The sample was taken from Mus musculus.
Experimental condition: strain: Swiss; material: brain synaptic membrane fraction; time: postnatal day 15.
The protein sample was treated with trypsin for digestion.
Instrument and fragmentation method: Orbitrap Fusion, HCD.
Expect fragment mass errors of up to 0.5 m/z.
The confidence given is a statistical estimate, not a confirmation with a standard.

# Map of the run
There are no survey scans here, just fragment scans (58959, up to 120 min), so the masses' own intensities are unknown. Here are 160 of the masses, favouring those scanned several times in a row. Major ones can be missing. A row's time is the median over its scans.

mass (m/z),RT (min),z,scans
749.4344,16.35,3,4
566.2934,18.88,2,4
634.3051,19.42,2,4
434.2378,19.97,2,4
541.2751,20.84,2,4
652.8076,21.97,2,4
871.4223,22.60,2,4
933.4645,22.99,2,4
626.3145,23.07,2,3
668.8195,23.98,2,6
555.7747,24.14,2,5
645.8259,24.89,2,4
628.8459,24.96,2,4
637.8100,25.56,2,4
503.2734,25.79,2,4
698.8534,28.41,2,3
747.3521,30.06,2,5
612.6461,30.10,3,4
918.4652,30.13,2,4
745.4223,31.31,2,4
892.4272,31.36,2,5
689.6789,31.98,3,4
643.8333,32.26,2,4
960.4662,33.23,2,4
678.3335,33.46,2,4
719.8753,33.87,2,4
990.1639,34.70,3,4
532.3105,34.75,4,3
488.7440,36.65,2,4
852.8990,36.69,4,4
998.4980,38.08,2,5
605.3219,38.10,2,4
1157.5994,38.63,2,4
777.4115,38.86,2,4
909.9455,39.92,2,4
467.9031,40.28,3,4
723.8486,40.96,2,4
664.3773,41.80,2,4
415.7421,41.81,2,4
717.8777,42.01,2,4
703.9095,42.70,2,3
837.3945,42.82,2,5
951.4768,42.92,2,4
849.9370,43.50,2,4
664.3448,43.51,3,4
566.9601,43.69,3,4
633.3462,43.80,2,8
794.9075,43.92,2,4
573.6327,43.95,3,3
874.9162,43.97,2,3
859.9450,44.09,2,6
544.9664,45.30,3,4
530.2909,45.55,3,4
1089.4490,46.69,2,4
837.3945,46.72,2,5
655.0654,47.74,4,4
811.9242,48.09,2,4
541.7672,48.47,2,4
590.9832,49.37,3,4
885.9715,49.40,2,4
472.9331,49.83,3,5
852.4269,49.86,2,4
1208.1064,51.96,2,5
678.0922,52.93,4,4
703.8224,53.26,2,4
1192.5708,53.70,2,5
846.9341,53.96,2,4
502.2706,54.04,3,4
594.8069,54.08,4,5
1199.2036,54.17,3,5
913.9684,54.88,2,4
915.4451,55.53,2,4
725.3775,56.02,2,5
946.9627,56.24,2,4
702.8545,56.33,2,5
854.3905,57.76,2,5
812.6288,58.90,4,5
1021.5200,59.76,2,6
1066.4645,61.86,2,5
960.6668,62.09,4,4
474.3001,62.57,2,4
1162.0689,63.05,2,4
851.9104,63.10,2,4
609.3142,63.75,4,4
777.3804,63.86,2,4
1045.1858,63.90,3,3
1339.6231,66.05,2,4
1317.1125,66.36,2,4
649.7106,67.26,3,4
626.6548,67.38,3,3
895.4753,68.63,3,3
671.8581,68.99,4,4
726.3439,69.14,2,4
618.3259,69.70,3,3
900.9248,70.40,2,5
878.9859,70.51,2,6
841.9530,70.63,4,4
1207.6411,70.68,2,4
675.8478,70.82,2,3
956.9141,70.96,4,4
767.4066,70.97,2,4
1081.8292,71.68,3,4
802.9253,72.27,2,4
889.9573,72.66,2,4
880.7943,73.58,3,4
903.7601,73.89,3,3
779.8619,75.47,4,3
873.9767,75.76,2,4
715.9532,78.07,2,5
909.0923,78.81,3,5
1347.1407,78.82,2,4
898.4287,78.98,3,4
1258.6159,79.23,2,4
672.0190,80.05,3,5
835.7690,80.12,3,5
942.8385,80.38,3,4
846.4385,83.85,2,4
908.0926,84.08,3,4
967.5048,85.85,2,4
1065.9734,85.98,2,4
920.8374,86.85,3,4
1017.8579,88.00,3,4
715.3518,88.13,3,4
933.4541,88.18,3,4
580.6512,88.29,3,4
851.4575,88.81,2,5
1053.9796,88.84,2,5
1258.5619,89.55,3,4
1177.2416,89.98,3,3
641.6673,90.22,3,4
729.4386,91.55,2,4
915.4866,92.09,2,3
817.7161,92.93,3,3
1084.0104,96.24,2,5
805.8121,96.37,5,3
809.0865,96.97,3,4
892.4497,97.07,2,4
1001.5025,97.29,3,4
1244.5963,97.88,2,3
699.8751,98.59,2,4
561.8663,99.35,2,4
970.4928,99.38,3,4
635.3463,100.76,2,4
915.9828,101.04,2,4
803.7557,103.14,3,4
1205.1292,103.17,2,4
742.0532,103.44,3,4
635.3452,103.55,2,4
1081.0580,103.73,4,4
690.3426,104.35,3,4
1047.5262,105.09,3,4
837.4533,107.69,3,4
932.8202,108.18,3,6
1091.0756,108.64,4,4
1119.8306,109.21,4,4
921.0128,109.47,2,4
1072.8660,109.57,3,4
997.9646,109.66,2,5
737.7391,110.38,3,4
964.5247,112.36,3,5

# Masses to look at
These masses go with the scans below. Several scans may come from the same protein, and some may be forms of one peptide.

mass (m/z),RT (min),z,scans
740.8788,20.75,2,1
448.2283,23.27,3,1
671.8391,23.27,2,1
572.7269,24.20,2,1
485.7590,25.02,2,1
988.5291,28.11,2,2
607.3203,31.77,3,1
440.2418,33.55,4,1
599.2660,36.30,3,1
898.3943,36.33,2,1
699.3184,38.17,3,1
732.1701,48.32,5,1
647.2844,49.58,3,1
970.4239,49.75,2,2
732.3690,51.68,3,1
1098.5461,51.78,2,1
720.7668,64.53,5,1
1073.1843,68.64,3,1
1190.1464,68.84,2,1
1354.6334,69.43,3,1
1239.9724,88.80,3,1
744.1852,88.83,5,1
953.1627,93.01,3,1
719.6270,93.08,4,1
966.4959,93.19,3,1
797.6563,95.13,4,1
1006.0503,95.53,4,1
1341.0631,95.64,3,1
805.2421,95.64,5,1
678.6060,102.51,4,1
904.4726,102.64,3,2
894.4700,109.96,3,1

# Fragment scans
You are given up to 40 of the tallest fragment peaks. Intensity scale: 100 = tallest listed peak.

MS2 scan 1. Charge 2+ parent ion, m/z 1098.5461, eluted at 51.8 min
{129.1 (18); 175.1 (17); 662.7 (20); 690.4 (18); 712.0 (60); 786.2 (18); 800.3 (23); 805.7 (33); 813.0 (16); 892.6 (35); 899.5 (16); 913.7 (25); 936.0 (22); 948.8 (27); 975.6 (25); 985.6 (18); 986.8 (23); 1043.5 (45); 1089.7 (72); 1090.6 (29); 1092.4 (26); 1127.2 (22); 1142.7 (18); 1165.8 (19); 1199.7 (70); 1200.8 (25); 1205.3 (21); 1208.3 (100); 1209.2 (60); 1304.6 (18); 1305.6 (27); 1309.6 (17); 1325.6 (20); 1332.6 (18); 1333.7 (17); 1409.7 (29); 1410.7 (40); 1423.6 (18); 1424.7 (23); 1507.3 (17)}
Sequence: unknown

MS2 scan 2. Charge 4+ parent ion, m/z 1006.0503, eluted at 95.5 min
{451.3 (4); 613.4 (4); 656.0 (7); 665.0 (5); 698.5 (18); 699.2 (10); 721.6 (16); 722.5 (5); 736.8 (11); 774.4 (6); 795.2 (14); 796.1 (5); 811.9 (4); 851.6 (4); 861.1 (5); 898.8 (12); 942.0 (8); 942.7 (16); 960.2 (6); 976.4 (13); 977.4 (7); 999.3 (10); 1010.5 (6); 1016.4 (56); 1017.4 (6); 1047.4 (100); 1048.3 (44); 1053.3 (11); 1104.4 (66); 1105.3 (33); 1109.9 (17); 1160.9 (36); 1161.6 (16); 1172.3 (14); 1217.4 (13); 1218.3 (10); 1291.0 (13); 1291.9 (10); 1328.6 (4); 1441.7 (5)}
Sequence: YSVTGPGADQPPTGIFIINPISGQLSVTKPLDRELIAR (fairly confident, 90%)
Ions assigned:
y17^2+ 942.0
y19^2+ 1047.4
y19^3+ 698.5
y20^2+ 1104.4
y20^3+ 736.8
y21^2+ 1160.9
y21^3+ 774.4
y22^2+ 1217.4
y22^3+ 811.9
y23^2+ 1291.0
y33^3+ 1172.3
b4 451.3
b10 976.4
b14 1328.6
b14^2+ 665.0
b15 1441.7
b15^2+ 721.6
b16^2+ 795.2
b17^2+ 851.6
y24^3+ or y16^2+ 898.8
b10 isotope 977.4

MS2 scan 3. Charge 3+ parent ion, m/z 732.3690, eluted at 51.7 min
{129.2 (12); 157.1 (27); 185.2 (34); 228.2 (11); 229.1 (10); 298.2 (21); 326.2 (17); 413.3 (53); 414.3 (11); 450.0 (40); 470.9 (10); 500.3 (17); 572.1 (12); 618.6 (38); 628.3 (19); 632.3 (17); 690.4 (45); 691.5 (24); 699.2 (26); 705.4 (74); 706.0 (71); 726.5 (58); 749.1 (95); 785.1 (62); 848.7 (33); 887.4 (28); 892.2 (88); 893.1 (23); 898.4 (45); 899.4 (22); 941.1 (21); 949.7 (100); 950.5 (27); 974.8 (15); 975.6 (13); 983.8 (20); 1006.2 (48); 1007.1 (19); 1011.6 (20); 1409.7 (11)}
Sequence: SPLDSQASPGLMLHAGAATSQR (confident, 99%)
Ions assigned:
y7 690.4
y9 898.4
y9^2+ 450.0
y10 1011.6
y11^2+ 572.1
y14 1409.7
y14^2+ 705.4
y15^2+ 749.1
y17^2+ 848.7
y18^2+ 892.2
y19^2+ 949.7
y20^2+ 1006.2
b2 185.2
b3 298.2
b4 413.3
b5 500.3
a2 or y1-H2O 157.1
y14^3+ or b10^2+ 470.9
b6 or y12^2+ 628.3
prec-H2O^3+ 726.5
b4 isotope 414.3
y7 isotope 691.5
y9 isotope 899.4

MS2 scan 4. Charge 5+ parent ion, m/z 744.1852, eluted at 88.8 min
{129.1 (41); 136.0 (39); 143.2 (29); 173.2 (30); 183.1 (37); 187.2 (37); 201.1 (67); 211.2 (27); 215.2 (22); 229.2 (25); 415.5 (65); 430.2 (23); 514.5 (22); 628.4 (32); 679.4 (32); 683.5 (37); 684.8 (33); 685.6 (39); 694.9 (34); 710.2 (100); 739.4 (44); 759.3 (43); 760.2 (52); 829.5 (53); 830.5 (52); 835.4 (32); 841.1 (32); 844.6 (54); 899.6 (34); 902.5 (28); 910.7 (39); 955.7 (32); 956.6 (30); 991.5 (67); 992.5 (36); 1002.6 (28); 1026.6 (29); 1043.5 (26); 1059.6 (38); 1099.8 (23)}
Sequence: ISGGDPTGRFAILTDPNSNDGLVTVVKPIDFETNR picked at isotope +1 (fairly confident, 90%)
Ions assigned:
y8 991.5
y15^2+ 844.6
y18^2+ 1002.6
y20^3+ 739.4
b2 201.1
b5 430.2
b7 628.4
b21^2+ 1043.5
b2-H2O 183.1
a2 173.2
b11 or y19^2+ 1059.6
y8 isotope 992.5

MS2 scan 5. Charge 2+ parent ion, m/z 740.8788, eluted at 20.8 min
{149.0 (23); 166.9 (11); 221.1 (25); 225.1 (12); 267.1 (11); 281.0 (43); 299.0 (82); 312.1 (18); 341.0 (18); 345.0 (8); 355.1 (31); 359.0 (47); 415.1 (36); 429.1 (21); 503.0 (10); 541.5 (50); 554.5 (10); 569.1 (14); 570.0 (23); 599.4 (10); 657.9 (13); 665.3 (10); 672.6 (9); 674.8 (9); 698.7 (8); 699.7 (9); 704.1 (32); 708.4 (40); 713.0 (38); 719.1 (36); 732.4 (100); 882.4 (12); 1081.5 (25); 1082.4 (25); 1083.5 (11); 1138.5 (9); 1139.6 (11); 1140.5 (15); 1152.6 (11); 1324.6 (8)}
Sequence: RLEAENGPTPSPGR (fairly confident, 90%)
Ions assigned:
y9 882.4
y11^2+ 541.5
y13 1324.6
b5 599.4
b6 713.0
b11 1152.6
y3-NH3 312.1

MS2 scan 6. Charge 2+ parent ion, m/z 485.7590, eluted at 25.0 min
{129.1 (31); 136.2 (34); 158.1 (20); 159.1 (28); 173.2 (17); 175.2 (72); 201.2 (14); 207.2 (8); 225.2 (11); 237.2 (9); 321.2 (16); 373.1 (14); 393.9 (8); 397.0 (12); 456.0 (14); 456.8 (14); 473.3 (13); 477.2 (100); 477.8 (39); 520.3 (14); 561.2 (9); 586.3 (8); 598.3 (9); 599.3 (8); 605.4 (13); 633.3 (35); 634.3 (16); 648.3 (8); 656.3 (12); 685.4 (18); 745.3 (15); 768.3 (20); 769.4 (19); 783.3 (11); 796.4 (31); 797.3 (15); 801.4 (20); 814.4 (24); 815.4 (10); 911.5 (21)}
Sequence: RESFLYR (confident, 99%)
Ions assigned:
y1 175.2
y4 598.3
y5 685.4
y6 814.4
b3 373.1
b4 520.3
b5 633.3
b6 796.4
y1-NH3 158.1
y2-NH3 321.2
a1 129.1
a6 768.3
prec-H2O^2+ 477.2
Imm-Y 136.2
b5 isotope 634.3
y6 isotope 815.4

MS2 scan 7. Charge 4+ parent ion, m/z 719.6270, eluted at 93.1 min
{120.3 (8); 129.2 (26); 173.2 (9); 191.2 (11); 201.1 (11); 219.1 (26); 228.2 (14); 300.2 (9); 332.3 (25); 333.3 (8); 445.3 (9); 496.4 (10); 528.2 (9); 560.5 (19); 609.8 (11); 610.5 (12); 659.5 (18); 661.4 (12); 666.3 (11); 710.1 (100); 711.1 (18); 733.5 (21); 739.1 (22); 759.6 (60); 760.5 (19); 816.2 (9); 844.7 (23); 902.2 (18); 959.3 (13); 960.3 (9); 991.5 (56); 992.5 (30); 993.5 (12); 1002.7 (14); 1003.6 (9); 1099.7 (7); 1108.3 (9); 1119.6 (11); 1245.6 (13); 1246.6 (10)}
Sequence: FAILTDPNSNDGLVTVVKPIDFETNR (confident, 99%)
Ions assigned:
y5 666.3
y8 991.5
y8^2+ 496.4
y9 1119.6
y9^2+ 560.5
y10^2+ 609.8
y11^2+ 659.5
y12^2+ 710.1
y13^2+ 759.6
y14^2+ 816.2
y15^2+ 844.7
y16^2+ 902.2
y17^2+ 959.3
y18^2+ 1002.7
y20^2+ 1108.3
y20^3+ 739.1
b2 219.1
b3 332.3
b4 445.3
b6 661.4
b12 1245.6
b2-H2O 201.1
a2 191.2
y8 isotope 992.5
b12 isotope 1246.6

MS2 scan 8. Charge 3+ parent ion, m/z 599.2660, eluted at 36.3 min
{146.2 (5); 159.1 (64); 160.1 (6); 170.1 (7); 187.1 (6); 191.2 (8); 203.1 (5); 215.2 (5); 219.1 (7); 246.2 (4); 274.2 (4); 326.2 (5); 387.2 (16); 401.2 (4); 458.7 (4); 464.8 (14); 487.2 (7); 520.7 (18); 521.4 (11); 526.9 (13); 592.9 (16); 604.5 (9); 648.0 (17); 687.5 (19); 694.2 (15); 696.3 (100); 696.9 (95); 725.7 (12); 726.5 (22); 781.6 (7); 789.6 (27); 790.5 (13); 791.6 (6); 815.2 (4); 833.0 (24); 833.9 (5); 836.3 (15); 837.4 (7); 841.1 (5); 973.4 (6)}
Sequence: MSWPSSFHGTGTGGGSSR (confident, 99%)
Ions assigned:
y10 836.3
y11 973.4
y11^2+ 487.2
y13^2+ 604.5
y14^2+ 648.0
y15^3+ 464.8
y16^2+ 789.6
y16^3+ 526.9
y17^2+ 833.0
b2 219.1
b3-H2O 387.2
a2 191.2
Imm-W 159.1
y10 isotope 837.4

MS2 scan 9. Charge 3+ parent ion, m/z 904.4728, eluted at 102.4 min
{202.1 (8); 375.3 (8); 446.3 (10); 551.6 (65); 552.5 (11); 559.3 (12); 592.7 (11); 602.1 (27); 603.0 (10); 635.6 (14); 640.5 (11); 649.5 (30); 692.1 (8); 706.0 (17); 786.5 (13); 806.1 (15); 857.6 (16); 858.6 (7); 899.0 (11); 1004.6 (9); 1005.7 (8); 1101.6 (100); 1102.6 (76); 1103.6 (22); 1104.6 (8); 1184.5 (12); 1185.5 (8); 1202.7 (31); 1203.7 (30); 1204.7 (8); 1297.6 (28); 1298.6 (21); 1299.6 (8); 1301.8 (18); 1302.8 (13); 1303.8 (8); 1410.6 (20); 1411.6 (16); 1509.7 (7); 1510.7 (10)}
Sequence: NSSVASEAHGEDLIVTPFAQVLASLR (confident, 99%)
Ions assigned:
y3 375.3
y4 446.3
y5 559.3
y7 786.5
y8 857.6
y9 1004.6
y10 1101.6
y10^2+ 551.6
y11 1202.7
y11^2+ 602.1
y12 1301.8
b2 202.1
b12 1184.5
b12^2+ 592.7
b13 1297.6
b13^2+ 649.5
b14 1410.6
b14^2+ 706.0
b15 1509.7
b16^2+ 806.1
b13-H2O^2+ or y6-H2O 640.5
y8 isotope 858.6
y10 isotope 1102.6
b12 isotope 1185.5
b13 isotope 1298.6
y12 isotope 1302.8
b14 isotope 1411.6

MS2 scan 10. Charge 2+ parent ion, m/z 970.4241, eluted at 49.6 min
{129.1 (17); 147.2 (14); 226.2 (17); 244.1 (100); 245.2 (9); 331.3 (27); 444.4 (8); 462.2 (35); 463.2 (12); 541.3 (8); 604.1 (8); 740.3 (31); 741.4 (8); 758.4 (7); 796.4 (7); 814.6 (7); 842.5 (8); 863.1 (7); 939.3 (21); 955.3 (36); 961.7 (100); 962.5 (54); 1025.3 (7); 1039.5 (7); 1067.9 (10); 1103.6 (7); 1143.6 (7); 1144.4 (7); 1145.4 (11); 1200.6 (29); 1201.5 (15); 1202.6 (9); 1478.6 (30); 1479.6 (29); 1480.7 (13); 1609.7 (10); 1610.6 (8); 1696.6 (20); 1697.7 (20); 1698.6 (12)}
Sequence: ESFLYRSDSDYDMSPK (fairly confident, 90%)
Ions assigned:
y1 147.2
y2 244.1
y3 331.3
y4 462.2
y6 740.3
b6 796.4
b10 1200.6
b12 1478.6
b13 1609.7
b14 1696.6
y1-H2O 129.1
y2-H2O 226.2
y9-H2O 1039.5
prec-H2O^2+ 961.7
y4 isotope 463.2
y6 isotope 741.4
b10 isotope 1201.5
b12 isotope 1479.6
b13 isotope 1610.6
b14 isotope 1697.7

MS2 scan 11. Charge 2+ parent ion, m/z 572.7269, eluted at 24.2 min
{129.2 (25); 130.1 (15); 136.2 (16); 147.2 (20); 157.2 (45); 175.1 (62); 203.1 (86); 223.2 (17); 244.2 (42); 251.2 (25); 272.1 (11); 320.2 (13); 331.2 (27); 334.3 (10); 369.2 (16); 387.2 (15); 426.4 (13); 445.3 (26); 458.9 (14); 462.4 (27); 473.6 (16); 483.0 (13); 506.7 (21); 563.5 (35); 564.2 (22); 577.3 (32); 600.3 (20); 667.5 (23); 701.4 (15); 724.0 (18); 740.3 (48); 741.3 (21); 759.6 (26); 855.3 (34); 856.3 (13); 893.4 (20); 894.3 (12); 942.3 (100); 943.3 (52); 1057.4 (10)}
Against scan 10, this peptide measures about 795.39 Da lighter. Recurring here: that scan's y1, y2, y3, y4 and y6.
Sequence: SDSDYDMSPK (confident, 99%)
Ions assigned:
y1 147.2
y2 244.2
y3 331.2
y4 462.4
y5 577.3
y6 740.3
y7 855.3
y8 942.3
y9 1057.4
b2 203.1
y1-H2O 129.2
b3-H2O 272.1
b4-H2O 387.2
a2 175.1
prec-H2O^2+ 563.5
y6 isotope 741.3
y7 isotope 856.3
y8 isotope 943.3

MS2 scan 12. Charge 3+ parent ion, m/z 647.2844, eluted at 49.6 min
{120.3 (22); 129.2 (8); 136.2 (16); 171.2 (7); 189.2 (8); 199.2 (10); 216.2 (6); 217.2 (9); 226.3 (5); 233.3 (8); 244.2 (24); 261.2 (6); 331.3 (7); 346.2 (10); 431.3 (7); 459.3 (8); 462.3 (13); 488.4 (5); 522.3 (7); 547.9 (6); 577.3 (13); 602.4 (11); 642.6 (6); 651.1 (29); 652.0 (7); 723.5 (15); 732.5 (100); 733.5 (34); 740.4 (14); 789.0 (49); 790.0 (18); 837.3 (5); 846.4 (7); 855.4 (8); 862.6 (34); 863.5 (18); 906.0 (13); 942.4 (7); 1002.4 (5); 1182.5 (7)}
Same neutral mass as scan 10, at another charge and at about the same time. Recurring here: scan 10's y2, y3, y4 and y6.
Sequence: ESFLYRSDSDYDMSPK (confident, 99%)
Ions assigned:
y2 244.2
y3 331.3
y4 462.3
y5 577.3
y6 740.4
y7 855.4
y8 942.4
y11^2+ 651.1
y12^2+ 732.5
y13^2+ 789.0
y14^2+ 862.6
y15^2+ 906.0
b2 217.2
y1-H2O 129.2
y2-H2O 226.3
y7-H2O 837.3
b2-H2O 199.2
b3-H2O 346.2
b4-H2O 459.3
a2 189.2
y12-H2O^2+ or y6-NH3 723.5
Imm-F 120.3
Imm-Y 136.2

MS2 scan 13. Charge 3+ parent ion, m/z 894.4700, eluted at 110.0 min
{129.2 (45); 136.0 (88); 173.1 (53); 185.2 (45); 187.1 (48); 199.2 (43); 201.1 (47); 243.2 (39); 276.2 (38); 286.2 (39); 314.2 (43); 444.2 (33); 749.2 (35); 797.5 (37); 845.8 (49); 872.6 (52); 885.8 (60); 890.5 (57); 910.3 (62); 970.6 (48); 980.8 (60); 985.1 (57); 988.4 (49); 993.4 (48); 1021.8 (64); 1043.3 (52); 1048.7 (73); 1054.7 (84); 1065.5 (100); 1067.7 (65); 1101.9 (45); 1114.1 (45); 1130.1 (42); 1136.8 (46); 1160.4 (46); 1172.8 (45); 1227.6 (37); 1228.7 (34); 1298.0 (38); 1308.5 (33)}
Sequence: none found

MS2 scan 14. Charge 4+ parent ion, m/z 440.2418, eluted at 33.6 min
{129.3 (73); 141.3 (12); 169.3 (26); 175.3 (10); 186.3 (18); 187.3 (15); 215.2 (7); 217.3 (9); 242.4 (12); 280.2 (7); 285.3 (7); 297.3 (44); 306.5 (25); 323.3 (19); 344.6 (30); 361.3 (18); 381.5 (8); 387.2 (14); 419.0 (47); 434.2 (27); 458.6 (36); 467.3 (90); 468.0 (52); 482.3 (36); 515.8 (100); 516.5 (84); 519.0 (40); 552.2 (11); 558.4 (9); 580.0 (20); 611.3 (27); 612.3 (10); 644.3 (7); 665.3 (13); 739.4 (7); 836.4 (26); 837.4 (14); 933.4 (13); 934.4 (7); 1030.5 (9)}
Sequence: EGQATLKPPPQHLWR (confident, 99%)
Ions assigned:
y1 175.3
y2 361.3
y4 611.3
y5 739.4
y6 836.4
y6^2+ 419.0
y7 933.4
y7^2+ 467.3
y8 1030.5
y8^2+ 515.8
y8^3+ 344.6
y9^2+ 580.0
y9^3+ 387.2
y11^3+ 458.6
y12^3+ 482.3
y4^2+ or y7-NH3^3+ 306.5
y4 isotope 612.3
y6 isotope 837.4
y7 isotope 934.4

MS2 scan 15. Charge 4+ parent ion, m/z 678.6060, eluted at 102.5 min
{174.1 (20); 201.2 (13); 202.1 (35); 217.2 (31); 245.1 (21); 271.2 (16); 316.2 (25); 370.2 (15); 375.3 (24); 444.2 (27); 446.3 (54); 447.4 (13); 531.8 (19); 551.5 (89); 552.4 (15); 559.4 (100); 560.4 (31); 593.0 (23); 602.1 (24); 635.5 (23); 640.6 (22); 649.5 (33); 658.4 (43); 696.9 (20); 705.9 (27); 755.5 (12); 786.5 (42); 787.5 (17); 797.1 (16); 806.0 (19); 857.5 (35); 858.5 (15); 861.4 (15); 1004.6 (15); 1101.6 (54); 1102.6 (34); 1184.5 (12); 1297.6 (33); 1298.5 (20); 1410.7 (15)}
The same neutral mass as scan 9, in a different charge state and at about the same time. Shared peaks include that scan's y4, y5, y7, y8, y9, y10, y10^2+ and y11^2+.
Sequence: NSSVASEAHGEDLIVTPFAQVLASLR (confident, 99%)
Ions assigned:
y3 375.3
y4 446.3
y5 559.4
y6 658.4
y7 786.5
y8 857.5
y9 1004.6
y10 1101.6
y10^2+ 551.5
y11^2+ 602.1
b2 202.1
b12 1184.5
b12^2+ 593.0
b13 1297.6
b13^2+ 649.5
b14 1410.7
b14^2+ 705.9
b16^2+ 806.0
b4-H2O 370.2
b14-H2O^2+ 696.9
b16-H2O^2+ 797.1
a2 174.1
y2-NH3 or b3-H2O 271.2
b15^2+ or y14-H2O^2+ 755.5
y4 isotope 447.4
y5 isotope 560.4
y7 isotope 787.5
y8 isotope 858.5
y10 isotope 1102.6
b13 isotope 1298.5

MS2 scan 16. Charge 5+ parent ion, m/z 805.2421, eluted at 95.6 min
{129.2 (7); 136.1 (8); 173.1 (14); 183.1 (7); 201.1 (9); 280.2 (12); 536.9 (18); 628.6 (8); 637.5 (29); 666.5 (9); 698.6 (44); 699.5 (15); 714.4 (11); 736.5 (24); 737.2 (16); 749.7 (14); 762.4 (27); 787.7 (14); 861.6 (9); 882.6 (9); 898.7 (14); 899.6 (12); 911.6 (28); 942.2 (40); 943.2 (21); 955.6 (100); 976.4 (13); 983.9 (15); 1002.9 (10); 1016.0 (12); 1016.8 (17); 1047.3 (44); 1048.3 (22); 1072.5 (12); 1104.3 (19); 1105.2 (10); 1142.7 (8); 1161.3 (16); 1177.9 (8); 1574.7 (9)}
Sequence: YSVTGPGADQPPTGIFIINPISGQLSVTKPLDRELIAR picked at isotope +1 (tentative, 55%); alternatively anything else (tentative, 45%)
Ions assigned:
y13^2+ 749.7
y17^2+ 942.2
y19^2+ 1047.3
y19^3+ 698.6
y20^2+ 1104.3
y20^3+ 736.5
y27^3+ 983.9
y28^3+ 1016.0
b10 976.4
y16^2+ or y24^3+ 898.7

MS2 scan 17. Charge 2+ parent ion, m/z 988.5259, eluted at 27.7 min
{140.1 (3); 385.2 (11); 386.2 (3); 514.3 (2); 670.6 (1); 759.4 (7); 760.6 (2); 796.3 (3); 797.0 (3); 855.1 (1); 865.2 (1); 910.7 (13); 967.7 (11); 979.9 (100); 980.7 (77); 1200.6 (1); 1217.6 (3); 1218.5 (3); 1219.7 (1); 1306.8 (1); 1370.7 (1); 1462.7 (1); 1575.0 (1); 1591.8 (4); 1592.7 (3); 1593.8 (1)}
Sequence: RLDERPIHAEPQYPVR (fairly confident, 90%)
Ions assigned:
y6 759.4
y13 1591.8
y13^2+ 796.3
y15^2+ 910.7
b3 385.2
b4 514.3
b10 1217.6
b10-NH3 1200.6
prec-H2O^2+ 979.9
b3 isotope 386.2
y6 isotope 760.6
b10 isotope 1218.5
y13 isotope 1592.7

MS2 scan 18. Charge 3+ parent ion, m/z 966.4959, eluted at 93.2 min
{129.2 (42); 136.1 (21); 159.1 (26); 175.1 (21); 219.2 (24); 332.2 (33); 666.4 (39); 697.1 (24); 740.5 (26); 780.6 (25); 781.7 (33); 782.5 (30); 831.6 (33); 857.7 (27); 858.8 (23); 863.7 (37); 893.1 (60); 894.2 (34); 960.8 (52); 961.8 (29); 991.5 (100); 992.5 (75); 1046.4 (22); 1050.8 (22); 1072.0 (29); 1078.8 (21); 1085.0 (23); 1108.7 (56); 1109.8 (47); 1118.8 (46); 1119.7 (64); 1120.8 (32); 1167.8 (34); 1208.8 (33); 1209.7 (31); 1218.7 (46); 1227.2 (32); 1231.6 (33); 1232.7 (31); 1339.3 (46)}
Sequence: FAILTDPNSNDGLVTVVKPIDFETNR and a sodium ion in place of a proton (+21.982 Da), position not fixed by the fragments (tentative, 40%); alternatively anything else (tentative, 60%)
Ions assigned:
y1 175.1
y5 666.4
y8 991.5
y9 1119.7
y10 1218.7
y22^2+ 1227.2
b2 219.2
b3 332.2
b14^2+ 740.5
b16-H2O^2+ 831.6
y19-H2O^2+ or b20-NH3^2+ 1050.8
prec-H2O^3+ 960.8
y8 isotope 992.5
y9 isotope 1120.8

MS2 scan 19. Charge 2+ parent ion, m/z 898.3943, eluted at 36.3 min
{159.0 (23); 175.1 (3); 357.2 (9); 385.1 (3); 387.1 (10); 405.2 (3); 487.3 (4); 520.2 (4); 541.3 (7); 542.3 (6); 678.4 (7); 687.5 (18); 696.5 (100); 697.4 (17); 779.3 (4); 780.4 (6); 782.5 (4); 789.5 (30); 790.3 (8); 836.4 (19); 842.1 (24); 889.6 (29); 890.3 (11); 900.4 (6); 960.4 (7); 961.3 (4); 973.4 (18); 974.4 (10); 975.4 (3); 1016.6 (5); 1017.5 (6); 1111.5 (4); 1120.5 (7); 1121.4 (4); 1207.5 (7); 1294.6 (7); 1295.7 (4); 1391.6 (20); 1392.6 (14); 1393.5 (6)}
Same neutral mass as scan 8, at another charge and at about the same time. Shared peaks include scan 8's y10, y11, y11^2+ and y16^2+.
Sequence: MSWPSSFHGTGTGGGSSR (confident, 99%)
Ions assigned:
y1 175.1
y6 520.2
y8 678.4
y9 779.3
y10 836.4
y11 973.4
y11^2+ 487.3
y12 1120.5
y13 1207.5
y14 1294.6
y15 1391.6
y15^2+ 696.5
y16^2+ 789.5
b3 405.2
b8 960.4
b9 1017.5
y15-H2O^2+ 687.5
y16-H2O^2+ 780.4
b3-H2O 387.1
prec-H2O^2+ 889.6
prec-NH3^2+ 890.3
Imm-W 159.0
b8 isotope 961.3
y11 isotope 974.4
y12 isotope 1121.4
y14 isotope 1295.7
y15 isotope 1392.6

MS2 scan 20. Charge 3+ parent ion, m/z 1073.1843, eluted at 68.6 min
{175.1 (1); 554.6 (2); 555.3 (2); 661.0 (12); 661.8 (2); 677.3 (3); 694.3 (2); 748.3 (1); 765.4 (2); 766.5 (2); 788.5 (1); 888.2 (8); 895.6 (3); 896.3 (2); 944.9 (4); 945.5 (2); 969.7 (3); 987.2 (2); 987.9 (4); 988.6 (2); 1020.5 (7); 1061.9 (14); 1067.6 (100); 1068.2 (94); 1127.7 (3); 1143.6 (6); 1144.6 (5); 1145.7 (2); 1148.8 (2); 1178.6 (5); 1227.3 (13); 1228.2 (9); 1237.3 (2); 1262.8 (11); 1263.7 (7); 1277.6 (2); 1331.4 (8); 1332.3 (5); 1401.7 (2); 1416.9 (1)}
Sequence: QEEGLHAGTMLTTLTAQDPDRYMQQNIR (tentative, 60%); alternatively anything else (tentative, 40%)
Ions assigned:
y1 175.1
y8^2+ 554.6
y10^2+ 661.0
y21^2+ 1227.3
y22^2+ 1262.8
y23^2+ 1331.4
y23^3+ 888.2
b6 694.3
b7 765.4
b6-NH3 677.3
prec-H2O^3+ 1067.6

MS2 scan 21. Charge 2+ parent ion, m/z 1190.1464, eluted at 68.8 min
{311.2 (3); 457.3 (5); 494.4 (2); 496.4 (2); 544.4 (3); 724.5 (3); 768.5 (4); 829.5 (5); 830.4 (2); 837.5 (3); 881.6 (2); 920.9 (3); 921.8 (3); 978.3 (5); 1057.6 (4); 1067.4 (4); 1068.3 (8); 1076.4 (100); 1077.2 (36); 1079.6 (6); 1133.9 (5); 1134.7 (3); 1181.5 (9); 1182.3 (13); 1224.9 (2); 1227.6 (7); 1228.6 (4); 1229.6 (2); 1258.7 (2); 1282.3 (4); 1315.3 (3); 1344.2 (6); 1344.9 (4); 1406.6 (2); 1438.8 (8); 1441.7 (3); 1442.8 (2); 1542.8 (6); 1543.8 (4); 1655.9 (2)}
Sequence: IDPVNGQITTIAVLDRESPNVK (confident, 99%)
Ions assigned:
y4 457.3
y5 544.4
y7 829.5
y9 1057.6
y11 1227.6
y13 1441.7
y14 1542.8
y15 1655.9
y18^2+ 978.3
y20^2+ 1076.4
y21^2+ 1133.9
b7 724.5
b8 837.5
y7 isotope 830.4
y11 isotope 1228.6
y13 isotope 1442.8
y14 isotope 1543.8

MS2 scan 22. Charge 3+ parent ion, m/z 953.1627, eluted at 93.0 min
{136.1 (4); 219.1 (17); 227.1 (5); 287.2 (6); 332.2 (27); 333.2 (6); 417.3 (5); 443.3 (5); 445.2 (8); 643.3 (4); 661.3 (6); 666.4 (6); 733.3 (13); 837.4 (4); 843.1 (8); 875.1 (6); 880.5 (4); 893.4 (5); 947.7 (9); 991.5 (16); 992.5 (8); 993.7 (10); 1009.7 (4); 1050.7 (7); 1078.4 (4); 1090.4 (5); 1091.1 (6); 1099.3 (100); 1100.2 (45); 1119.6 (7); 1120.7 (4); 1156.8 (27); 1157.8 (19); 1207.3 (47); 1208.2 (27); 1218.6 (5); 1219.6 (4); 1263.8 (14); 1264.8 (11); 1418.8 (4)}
Against scan 7, the neutral mass is about 18.01 Da lighter. The peaks in common include that scan's b2, b3, b4, b6, y5, y8 and y9. Shifted by that mass, divided by the ion's charge: scan 7's y16^2+ to 893.4, y18^2+ to 993.7, y20^2+ to 1099.3, y20^3+ to 733.3.
Sequence: FAILTDPNSND[Dehydrated]GLVTVVKPIDFETNR (tentative, 50%); alternatively FAILTDPNS[Dehydrated]NDGLVTVVKPIDFETNR (doubtful, 20%); alternatively FAILTDPNSNDGLVT[Dehydrated]VVKPIDFETNR (doubtful, 10%); alternatively anything else (doubtful, 20%)
Ions assigned for the first candidate:
y5 666.4
y8 991.5
y9 1119.6
y10 1218.6
y12 1418.8
y16^2+ 893.4
y18^2+ 993.7
y19^2+ 1050.7
y20^2+ 1099.3
y20^3+ 733.3
y21^2+ 1156.8
y22^2+ 1207.3
y23^2+ 1263.8
y24^3+ 880.5
b2 219.1
b3 332.2
b4 445.2
b6 661.3
b6-H2O 643.3
a4 417.3
y8 isotope 992.5
y9 isotope 1120.7
y10 isotope 1219.6

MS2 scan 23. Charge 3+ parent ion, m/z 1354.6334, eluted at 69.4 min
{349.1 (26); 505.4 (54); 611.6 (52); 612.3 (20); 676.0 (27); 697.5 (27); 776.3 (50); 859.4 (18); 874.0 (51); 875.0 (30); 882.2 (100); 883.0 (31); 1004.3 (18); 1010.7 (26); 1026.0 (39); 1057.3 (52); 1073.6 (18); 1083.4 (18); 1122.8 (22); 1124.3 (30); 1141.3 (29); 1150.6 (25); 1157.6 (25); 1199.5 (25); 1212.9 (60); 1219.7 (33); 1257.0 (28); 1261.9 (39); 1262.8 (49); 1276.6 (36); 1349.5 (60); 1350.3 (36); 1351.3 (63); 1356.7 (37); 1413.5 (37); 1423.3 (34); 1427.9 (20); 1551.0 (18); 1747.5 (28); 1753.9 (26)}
Sequence: YDEEGGGEEDQDYDLSQLQQPDTVEPDAIKPVGIRR (tentative, 60%); alternatively anything else (tentative, 40%)
Ions assigned:
y6 697.5
y6^2+ 349.1
y9^2+ 505.4
y11^2+ 611.6
y12^2+ 676.0
y14 1551.0
y14^2+ 776.3
y16^2+ 882.2
y23^3+ 859.4
y34^3+ 1261.9
b20^2+ 1150.6
b22^2+ 1257.0
b24^2+ 1356.7
b20-H2O^2+ 1141.3

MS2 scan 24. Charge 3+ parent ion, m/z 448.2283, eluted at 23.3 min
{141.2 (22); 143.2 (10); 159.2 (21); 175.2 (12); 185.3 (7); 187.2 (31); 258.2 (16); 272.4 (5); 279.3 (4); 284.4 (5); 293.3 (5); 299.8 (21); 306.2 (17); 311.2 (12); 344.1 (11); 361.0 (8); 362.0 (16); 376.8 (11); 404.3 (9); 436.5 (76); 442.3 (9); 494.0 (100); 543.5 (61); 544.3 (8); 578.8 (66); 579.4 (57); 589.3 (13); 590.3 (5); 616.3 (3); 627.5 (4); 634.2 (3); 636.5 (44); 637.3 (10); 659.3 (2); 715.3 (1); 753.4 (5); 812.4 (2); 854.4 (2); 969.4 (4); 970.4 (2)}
Sequence: ADAVDTGDRPGLR (confident, 99%)
Ions assigned:
y1 175.2
y4 442.3
y5^2+ 299.8
y8^2+ 436.5
y9^2+ 494.0
y10^2+ 543.5
y11^2+ 578.8
y12^2+ 636.5
b2 187.2
b3 258.2
y7-NH3 753.4
y7-H2O^2+ 376.8
y12-H2O^2+ 627.5
a2 159.2

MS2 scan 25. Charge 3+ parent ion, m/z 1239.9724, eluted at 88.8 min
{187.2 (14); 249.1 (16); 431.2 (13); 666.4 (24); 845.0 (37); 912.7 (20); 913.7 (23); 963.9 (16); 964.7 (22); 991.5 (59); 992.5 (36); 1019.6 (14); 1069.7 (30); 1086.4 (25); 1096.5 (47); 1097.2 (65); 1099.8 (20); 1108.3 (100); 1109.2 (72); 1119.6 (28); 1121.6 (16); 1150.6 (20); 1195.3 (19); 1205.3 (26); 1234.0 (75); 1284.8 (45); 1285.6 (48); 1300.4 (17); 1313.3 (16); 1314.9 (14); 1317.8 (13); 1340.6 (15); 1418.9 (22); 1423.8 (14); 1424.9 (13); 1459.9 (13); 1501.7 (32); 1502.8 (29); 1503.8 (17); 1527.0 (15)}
Sequence: ISGGDPTGRFAILTDPNSNDGLVTVVKPIDFETNR picked at isotope +2 (tentative, 60%); alternatively anything else (tentative, 40%)
Ions assigned:
y5 666.4
y8 991.5
y9 1119.6
y11 1317.8
y12 1418.9
y20^2+ 1108.3
y30^3+ 1096.5
b13 1285.6
b15 1501.7
y8 isotope 992.5
b15 isotope 1502.8

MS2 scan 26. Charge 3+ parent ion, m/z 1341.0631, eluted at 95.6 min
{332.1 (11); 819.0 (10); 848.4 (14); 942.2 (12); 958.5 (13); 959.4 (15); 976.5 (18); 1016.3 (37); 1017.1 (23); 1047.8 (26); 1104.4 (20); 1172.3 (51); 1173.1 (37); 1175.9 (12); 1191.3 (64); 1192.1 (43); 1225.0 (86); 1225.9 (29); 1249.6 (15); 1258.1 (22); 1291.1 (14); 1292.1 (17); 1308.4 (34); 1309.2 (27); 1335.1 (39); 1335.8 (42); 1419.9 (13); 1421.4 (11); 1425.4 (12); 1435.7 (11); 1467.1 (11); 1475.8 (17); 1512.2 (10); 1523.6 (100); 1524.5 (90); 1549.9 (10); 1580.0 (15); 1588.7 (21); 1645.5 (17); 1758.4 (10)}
The same neutral mass as scan 2, in a different charge state and at about the same time. Recurring here: that scan's b10, y17^2+, y20^2+, y23^2+ and y33^3+.
Sequence: YSVTGPGADQPPTGIFIINPISGQLSVTKPLDRELIAR (tentative, 60%); alternatively anything else (tentative, 40%)
Ions assigned:
y17^2+ 942.2
y20^2+ 1104.4
y23^2+ 1291.1
y28^2+ 1523.6
y28^3+ 1016.3
y33^3+ 1172.3
y34^3+ 1191.3
y35^3+ 1225.0
y36^3+ 1258.1
b9 848.4
b10 976.5
b16 1588.7
b3-H2O 332.1
b10-H2O 958.5
b10-NH3 959.4
prec-H2O^3+ 1335.1

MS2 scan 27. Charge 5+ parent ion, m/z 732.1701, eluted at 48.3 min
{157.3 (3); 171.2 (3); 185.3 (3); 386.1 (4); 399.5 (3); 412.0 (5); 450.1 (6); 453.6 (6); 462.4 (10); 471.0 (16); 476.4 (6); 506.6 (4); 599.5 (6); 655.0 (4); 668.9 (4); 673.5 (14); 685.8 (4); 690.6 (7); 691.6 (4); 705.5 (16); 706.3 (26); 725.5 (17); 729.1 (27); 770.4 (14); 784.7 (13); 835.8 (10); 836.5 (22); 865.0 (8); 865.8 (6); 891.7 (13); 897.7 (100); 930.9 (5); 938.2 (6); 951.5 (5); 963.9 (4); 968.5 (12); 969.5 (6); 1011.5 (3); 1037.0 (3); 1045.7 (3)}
Against scan 3, the neutral mass is about 1461.73 Da heavier. The peaks in common include that scan's y7, y9^2+, y10 and y14^2+.
Sequence: RLEAENGPTPSPGRSPLDSQASPGLMLHAGAATSQR (fairly confident, 90%)
Ions assigned:
y7 690.6
y9^2+ 450.1
y10 1011.5
y10^2+ 506.6
y14^2+ 705.5
y26^3+ 865.0
b3 399.5
b5 599.5
b7 770.4
b9 968.5
b18^2+ 938.2
y1-H2O 157.3
y7-NH3 673.5
b9-NH3 951.5
y16^2+ or y23^3+ 784.7
y7 isotope 691.6
b9 isotope 969.5

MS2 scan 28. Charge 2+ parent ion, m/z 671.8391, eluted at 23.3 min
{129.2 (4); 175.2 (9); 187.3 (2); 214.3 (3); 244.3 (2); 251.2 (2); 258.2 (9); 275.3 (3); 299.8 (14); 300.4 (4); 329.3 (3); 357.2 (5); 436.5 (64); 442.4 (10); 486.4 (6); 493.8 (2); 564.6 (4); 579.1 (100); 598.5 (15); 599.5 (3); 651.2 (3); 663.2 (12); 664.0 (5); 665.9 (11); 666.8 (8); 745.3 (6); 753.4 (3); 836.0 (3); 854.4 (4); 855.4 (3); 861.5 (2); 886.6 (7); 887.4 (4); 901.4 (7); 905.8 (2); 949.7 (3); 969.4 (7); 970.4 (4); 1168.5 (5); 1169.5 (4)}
Same neutral mass as scan 24, at another charge and at about the same time. Shared peaks include that scan's b2, b3, y1, y4, y8^2+, y9^2+ and y11^2+.
Sequence: ADAVDTGDRPGLR (confident, 99%)
Ions assigned:
y1 175.2
y4 442.4
y5 598.5
y8^2+ 436.5
y9^2+ 493.8
y11^2+ 579.1
b2 187.3
b3 258.2
b4 357.2
b8 745.3
b9 901.4
b12 1168.5
y7-NH3 753.4
a4 329.3
prec-H2O^2+ 663.2
y5 isotope 599.5
b12 isotope 1169.5

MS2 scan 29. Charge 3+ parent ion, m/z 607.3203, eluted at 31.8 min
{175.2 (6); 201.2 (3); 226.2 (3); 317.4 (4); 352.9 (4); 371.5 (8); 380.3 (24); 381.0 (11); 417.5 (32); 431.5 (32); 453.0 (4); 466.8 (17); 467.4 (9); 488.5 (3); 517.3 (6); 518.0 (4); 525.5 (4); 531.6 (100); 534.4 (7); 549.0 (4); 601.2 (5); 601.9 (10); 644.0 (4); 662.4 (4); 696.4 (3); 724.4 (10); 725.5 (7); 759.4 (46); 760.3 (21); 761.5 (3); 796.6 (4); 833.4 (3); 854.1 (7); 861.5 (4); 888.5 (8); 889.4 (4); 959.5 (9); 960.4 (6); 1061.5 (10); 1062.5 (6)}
Against scan 17, the neutral mass is about 156.10 Da lighter. The peaks in common include that scan's y6 and y13^2+. Moved by the same mass: that scan's b10 to 1061.5 (b9 here).
Sequence: LDERPIHAEPQYPVR (confident, 99%)
Ions assigned:
y1 175.2
y4 534.4
y5 662.4
y6 759.4
y6^2+ 380.3
y7 888.5
y8 959.5
y9^2+ 549.0
y13^2+ 796.6
y14^2+ 854.1
b6 724.4
b7 861.5
b7^2+ 431.5
b8^2+ 466.8
b9 1061.5
b11^2+ 644.0
y4-NH3 517.3
a2 201.2
a6 696.4
b9^2+ or y13^3+ 531.6
y6 isotope 760.3
y7 isotope 889.4
y8 isotope 960.4
b9 isotope 1062.5

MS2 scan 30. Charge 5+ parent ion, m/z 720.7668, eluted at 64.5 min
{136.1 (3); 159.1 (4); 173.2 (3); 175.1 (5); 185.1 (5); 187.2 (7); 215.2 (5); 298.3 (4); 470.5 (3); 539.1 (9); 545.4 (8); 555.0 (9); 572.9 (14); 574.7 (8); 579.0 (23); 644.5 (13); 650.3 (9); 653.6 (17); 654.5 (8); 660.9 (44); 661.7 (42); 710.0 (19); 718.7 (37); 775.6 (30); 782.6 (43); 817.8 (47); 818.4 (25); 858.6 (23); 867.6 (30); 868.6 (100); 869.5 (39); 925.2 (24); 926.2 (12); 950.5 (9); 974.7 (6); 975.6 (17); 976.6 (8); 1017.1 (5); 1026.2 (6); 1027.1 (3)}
Sequence: IIRQEEGLHAGTMLTTLTAQDPDRYMQQNIR (fairly confident, 90%)
Ions assigned:
y1 175.1
y8^2+ 555.0
y10^2+ 660.9
y12^2+ 782.6
y14^2+ 868.6
y15^2+ 925.2
y16^2+ 975.6
y17^2+ 1026.2
b8^2+ 470.5
b9^2+ 539.1
b12^2+ 653.6
b14^2+ 775.6
y17-H2O^2+ 1017.1
b16-H2O^2+ 867.6
b18-H2O^2+ 974.7
y11^2+ or b13^2+ 718.7
Imm-Y 136.1

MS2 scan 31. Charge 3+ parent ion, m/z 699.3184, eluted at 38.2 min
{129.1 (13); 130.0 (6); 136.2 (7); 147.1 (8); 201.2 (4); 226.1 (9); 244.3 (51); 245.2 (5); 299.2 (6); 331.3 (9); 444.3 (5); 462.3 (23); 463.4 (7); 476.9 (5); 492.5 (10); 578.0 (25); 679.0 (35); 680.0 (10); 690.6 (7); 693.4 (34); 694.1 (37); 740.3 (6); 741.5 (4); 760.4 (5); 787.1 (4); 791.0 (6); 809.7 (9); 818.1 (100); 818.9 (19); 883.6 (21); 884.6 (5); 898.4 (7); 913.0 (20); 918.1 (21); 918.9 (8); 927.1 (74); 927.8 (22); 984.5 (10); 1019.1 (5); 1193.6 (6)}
Against scan 10, the neutral mass is about 156.10 Da heavier. The peaks in common include that scan's y1, y2, y3, y4 and y6.
Sequence: RESFLYRSDSDYDMSPK (confident, 99%)
Ions assigned:
y1 147.1
y2 244.3
y3 331.3
y4 462.3
y6 740.3
b7^2+ 476.9
b9^2+ 578.0
b11^2+ 679.0
b12^2+ 760.4
b13^2+ 818.1
b14^2+ 883.6
b15^2+ 927.1
y2-H2O 226.1
y4-H2O 444.3
b15-H2O^2+ 918.1
a4 492.5
a1 or y1-H2O 129.1
prec-H2O^3+ 693.4
Imm-Y 136.2
y4 isotope 463.4

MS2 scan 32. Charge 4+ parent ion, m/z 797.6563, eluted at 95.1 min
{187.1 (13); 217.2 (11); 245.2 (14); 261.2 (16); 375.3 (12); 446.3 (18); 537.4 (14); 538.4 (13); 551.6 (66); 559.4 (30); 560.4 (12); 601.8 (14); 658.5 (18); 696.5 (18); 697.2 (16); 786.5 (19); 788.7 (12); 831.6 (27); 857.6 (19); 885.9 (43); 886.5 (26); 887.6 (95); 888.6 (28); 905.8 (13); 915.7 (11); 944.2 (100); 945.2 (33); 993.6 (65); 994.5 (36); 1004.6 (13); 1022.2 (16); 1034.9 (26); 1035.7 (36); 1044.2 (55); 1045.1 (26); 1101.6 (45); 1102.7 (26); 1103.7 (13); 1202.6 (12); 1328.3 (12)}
Sequence: TMSRN[Deamidated]SSVASEAHGEDLIVTPFAQVLASLR (doubtful, 35%); alternatively anything else (leaning, 65%)
Ions assigned:
y3 375.3
y4 446.3
y5 559.4
y6 658.5
y7 786.5
y8 857.6
y9 1004.6
y10 1101.6
y10^2+ 551.6
y11 1202.6
y11^2+ 601.8
y16^2+ 886.5
b17^2+ 887.6
b18^2+ 944.2
b19^2+ 993.6
b20^2+ 1044.2
b20^3+ 696.5
y5 isotope 560.4
y10 isotope 1102.7

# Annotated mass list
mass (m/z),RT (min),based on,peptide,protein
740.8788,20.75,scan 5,RLEAENGPTPSPGR,Pde4a
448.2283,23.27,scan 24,ADAVDTGDRPGLR,Pde4a
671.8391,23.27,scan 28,ADAVDTGDRPGLR,Pde4a
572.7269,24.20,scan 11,SDSDYDMSPK,Pde4a
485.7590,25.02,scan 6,RESFLYR,Pde4a (or a close relative)
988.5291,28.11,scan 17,RLDERPIHAEPQYPVR,Cdh2
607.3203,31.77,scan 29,LDERPIHAEPQYPVR,Cdh2
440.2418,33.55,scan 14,EGQATLKPPPQHLWR,Pde4a
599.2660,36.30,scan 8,MSWPSSFHGTGTGGGSSR,Pde4a
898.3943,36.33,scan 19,MSWPSSFHGTGTGGGSSR,Pde4a
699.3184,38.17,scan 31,RESFLYRSDSDYDMSPK,Pde4a
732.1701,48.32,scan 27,RLEAENGPTPSPGRSPLDSQASPGLMLHAGAATSQR,Pde4a
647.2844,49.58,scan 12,ESFLYRSDSDYDMSPK,Pde4a
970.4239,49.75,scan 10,ESFLYRSDSDYDMSPK,Pde4a
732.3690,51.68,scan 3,SPLDSQASPGLMLHAGAATSQR,Pde4a
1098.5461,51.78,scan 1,unknown,-
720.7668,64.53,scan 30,IIRQEEGLHAGTMLTTLTAQDPDRYMQQNIR,Cdh2
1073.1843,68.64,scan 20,QEEGLHAGTMLTTLTAQDPDRYMQQNIR (uncertain),"Cdh2, if the peptide is right"
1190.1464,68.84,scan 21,IDPVNGQITTIAVLDRESPNVK,Cdh2
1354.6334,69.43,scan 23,YDEEGGGEEDQDYDLSQLQQPDTVEPDAIKPVGIRR (uncertain),"Cdh2, if the peptide is right"
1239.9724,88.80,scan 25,ISGGDPTGRFAILTDPNSNDGLVTVVKPIDFETNR picked at isotope +2 (uncertain),"Cdh2, if the peptide is right"
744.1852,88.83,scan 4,ISGGDPTGRFAILTDPNSNDGLVTVVKPIDFETNR picked at isotope +1,Cdh2
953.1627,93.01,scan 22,FAILTDPNSND[Dehydrated]GLVTVVKPIDFETNR (site uncertain),Cdh2
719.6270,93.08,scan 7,FAILTDPNSNDGLVTVVKPIDFETNR,Cdh2
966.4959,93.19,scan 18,"FAILTDPNSNDGLVTVVKPIDFETNR, carrying a sodium ion in place of a proton (+21.982 Da) at an undetermined site (only a guess)","Cdh2, if the peptide is right"
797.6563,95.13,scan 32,TMSRN[Deamidated]SSVASEAHGEDLIVTPFAQVLASLR (only a guess),"Pde4a, if the peptide is right"
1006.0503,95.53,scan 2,YSVTGPGADQPPTGIFIINPISGQLSVTKPLDRELIAR,Cdh2
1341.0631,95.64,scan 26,YSVTGPGADQPPTGIFIINPISGQLSVTKPLDRELIAR (uncertain),"Cdh2, if the peptide is right"
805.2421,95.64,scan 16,YSVTGPGADQPPTGIFIINPISGQLSVTKPLDRELIAR picked at isotope +1 (uncertain),"Cdh2, if the peptide is right"
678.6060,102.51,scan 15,NSSVASEAHGEDLIVTPFAQVLASLR,Pde4a
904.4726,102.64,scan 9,NSSVASEAHGEDLIVTPFAQVLASLR,Pde4a
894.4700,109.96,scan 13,unknown,-

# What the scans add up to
- Scans 2, 4, 7, 17, 21, 22, 29 and 30: 7 peptides of Cadherin-2 (Cdh2, P15116). These scans cover residues 195-232, 422-456, 503-533, 546-567 and 808-823 of its 906 residues. Scans 16, 18, 20, 23, 25 and 26 may belong here too.
- Scans 3, 5, 6, 8, 9, 10, 11, 12, 14, 15, 19, 24, 27, 28 and 31: 11 peptides of 3',5'-cyclic-AMP phosphodiesterase 4A (Pde4a, O89084). These scans cover residues 21-35, 68-80, 84-154 and 159-184 of its 844 residues. 1 of the peptides could also come from a close relative. Scan 32 may belong here too.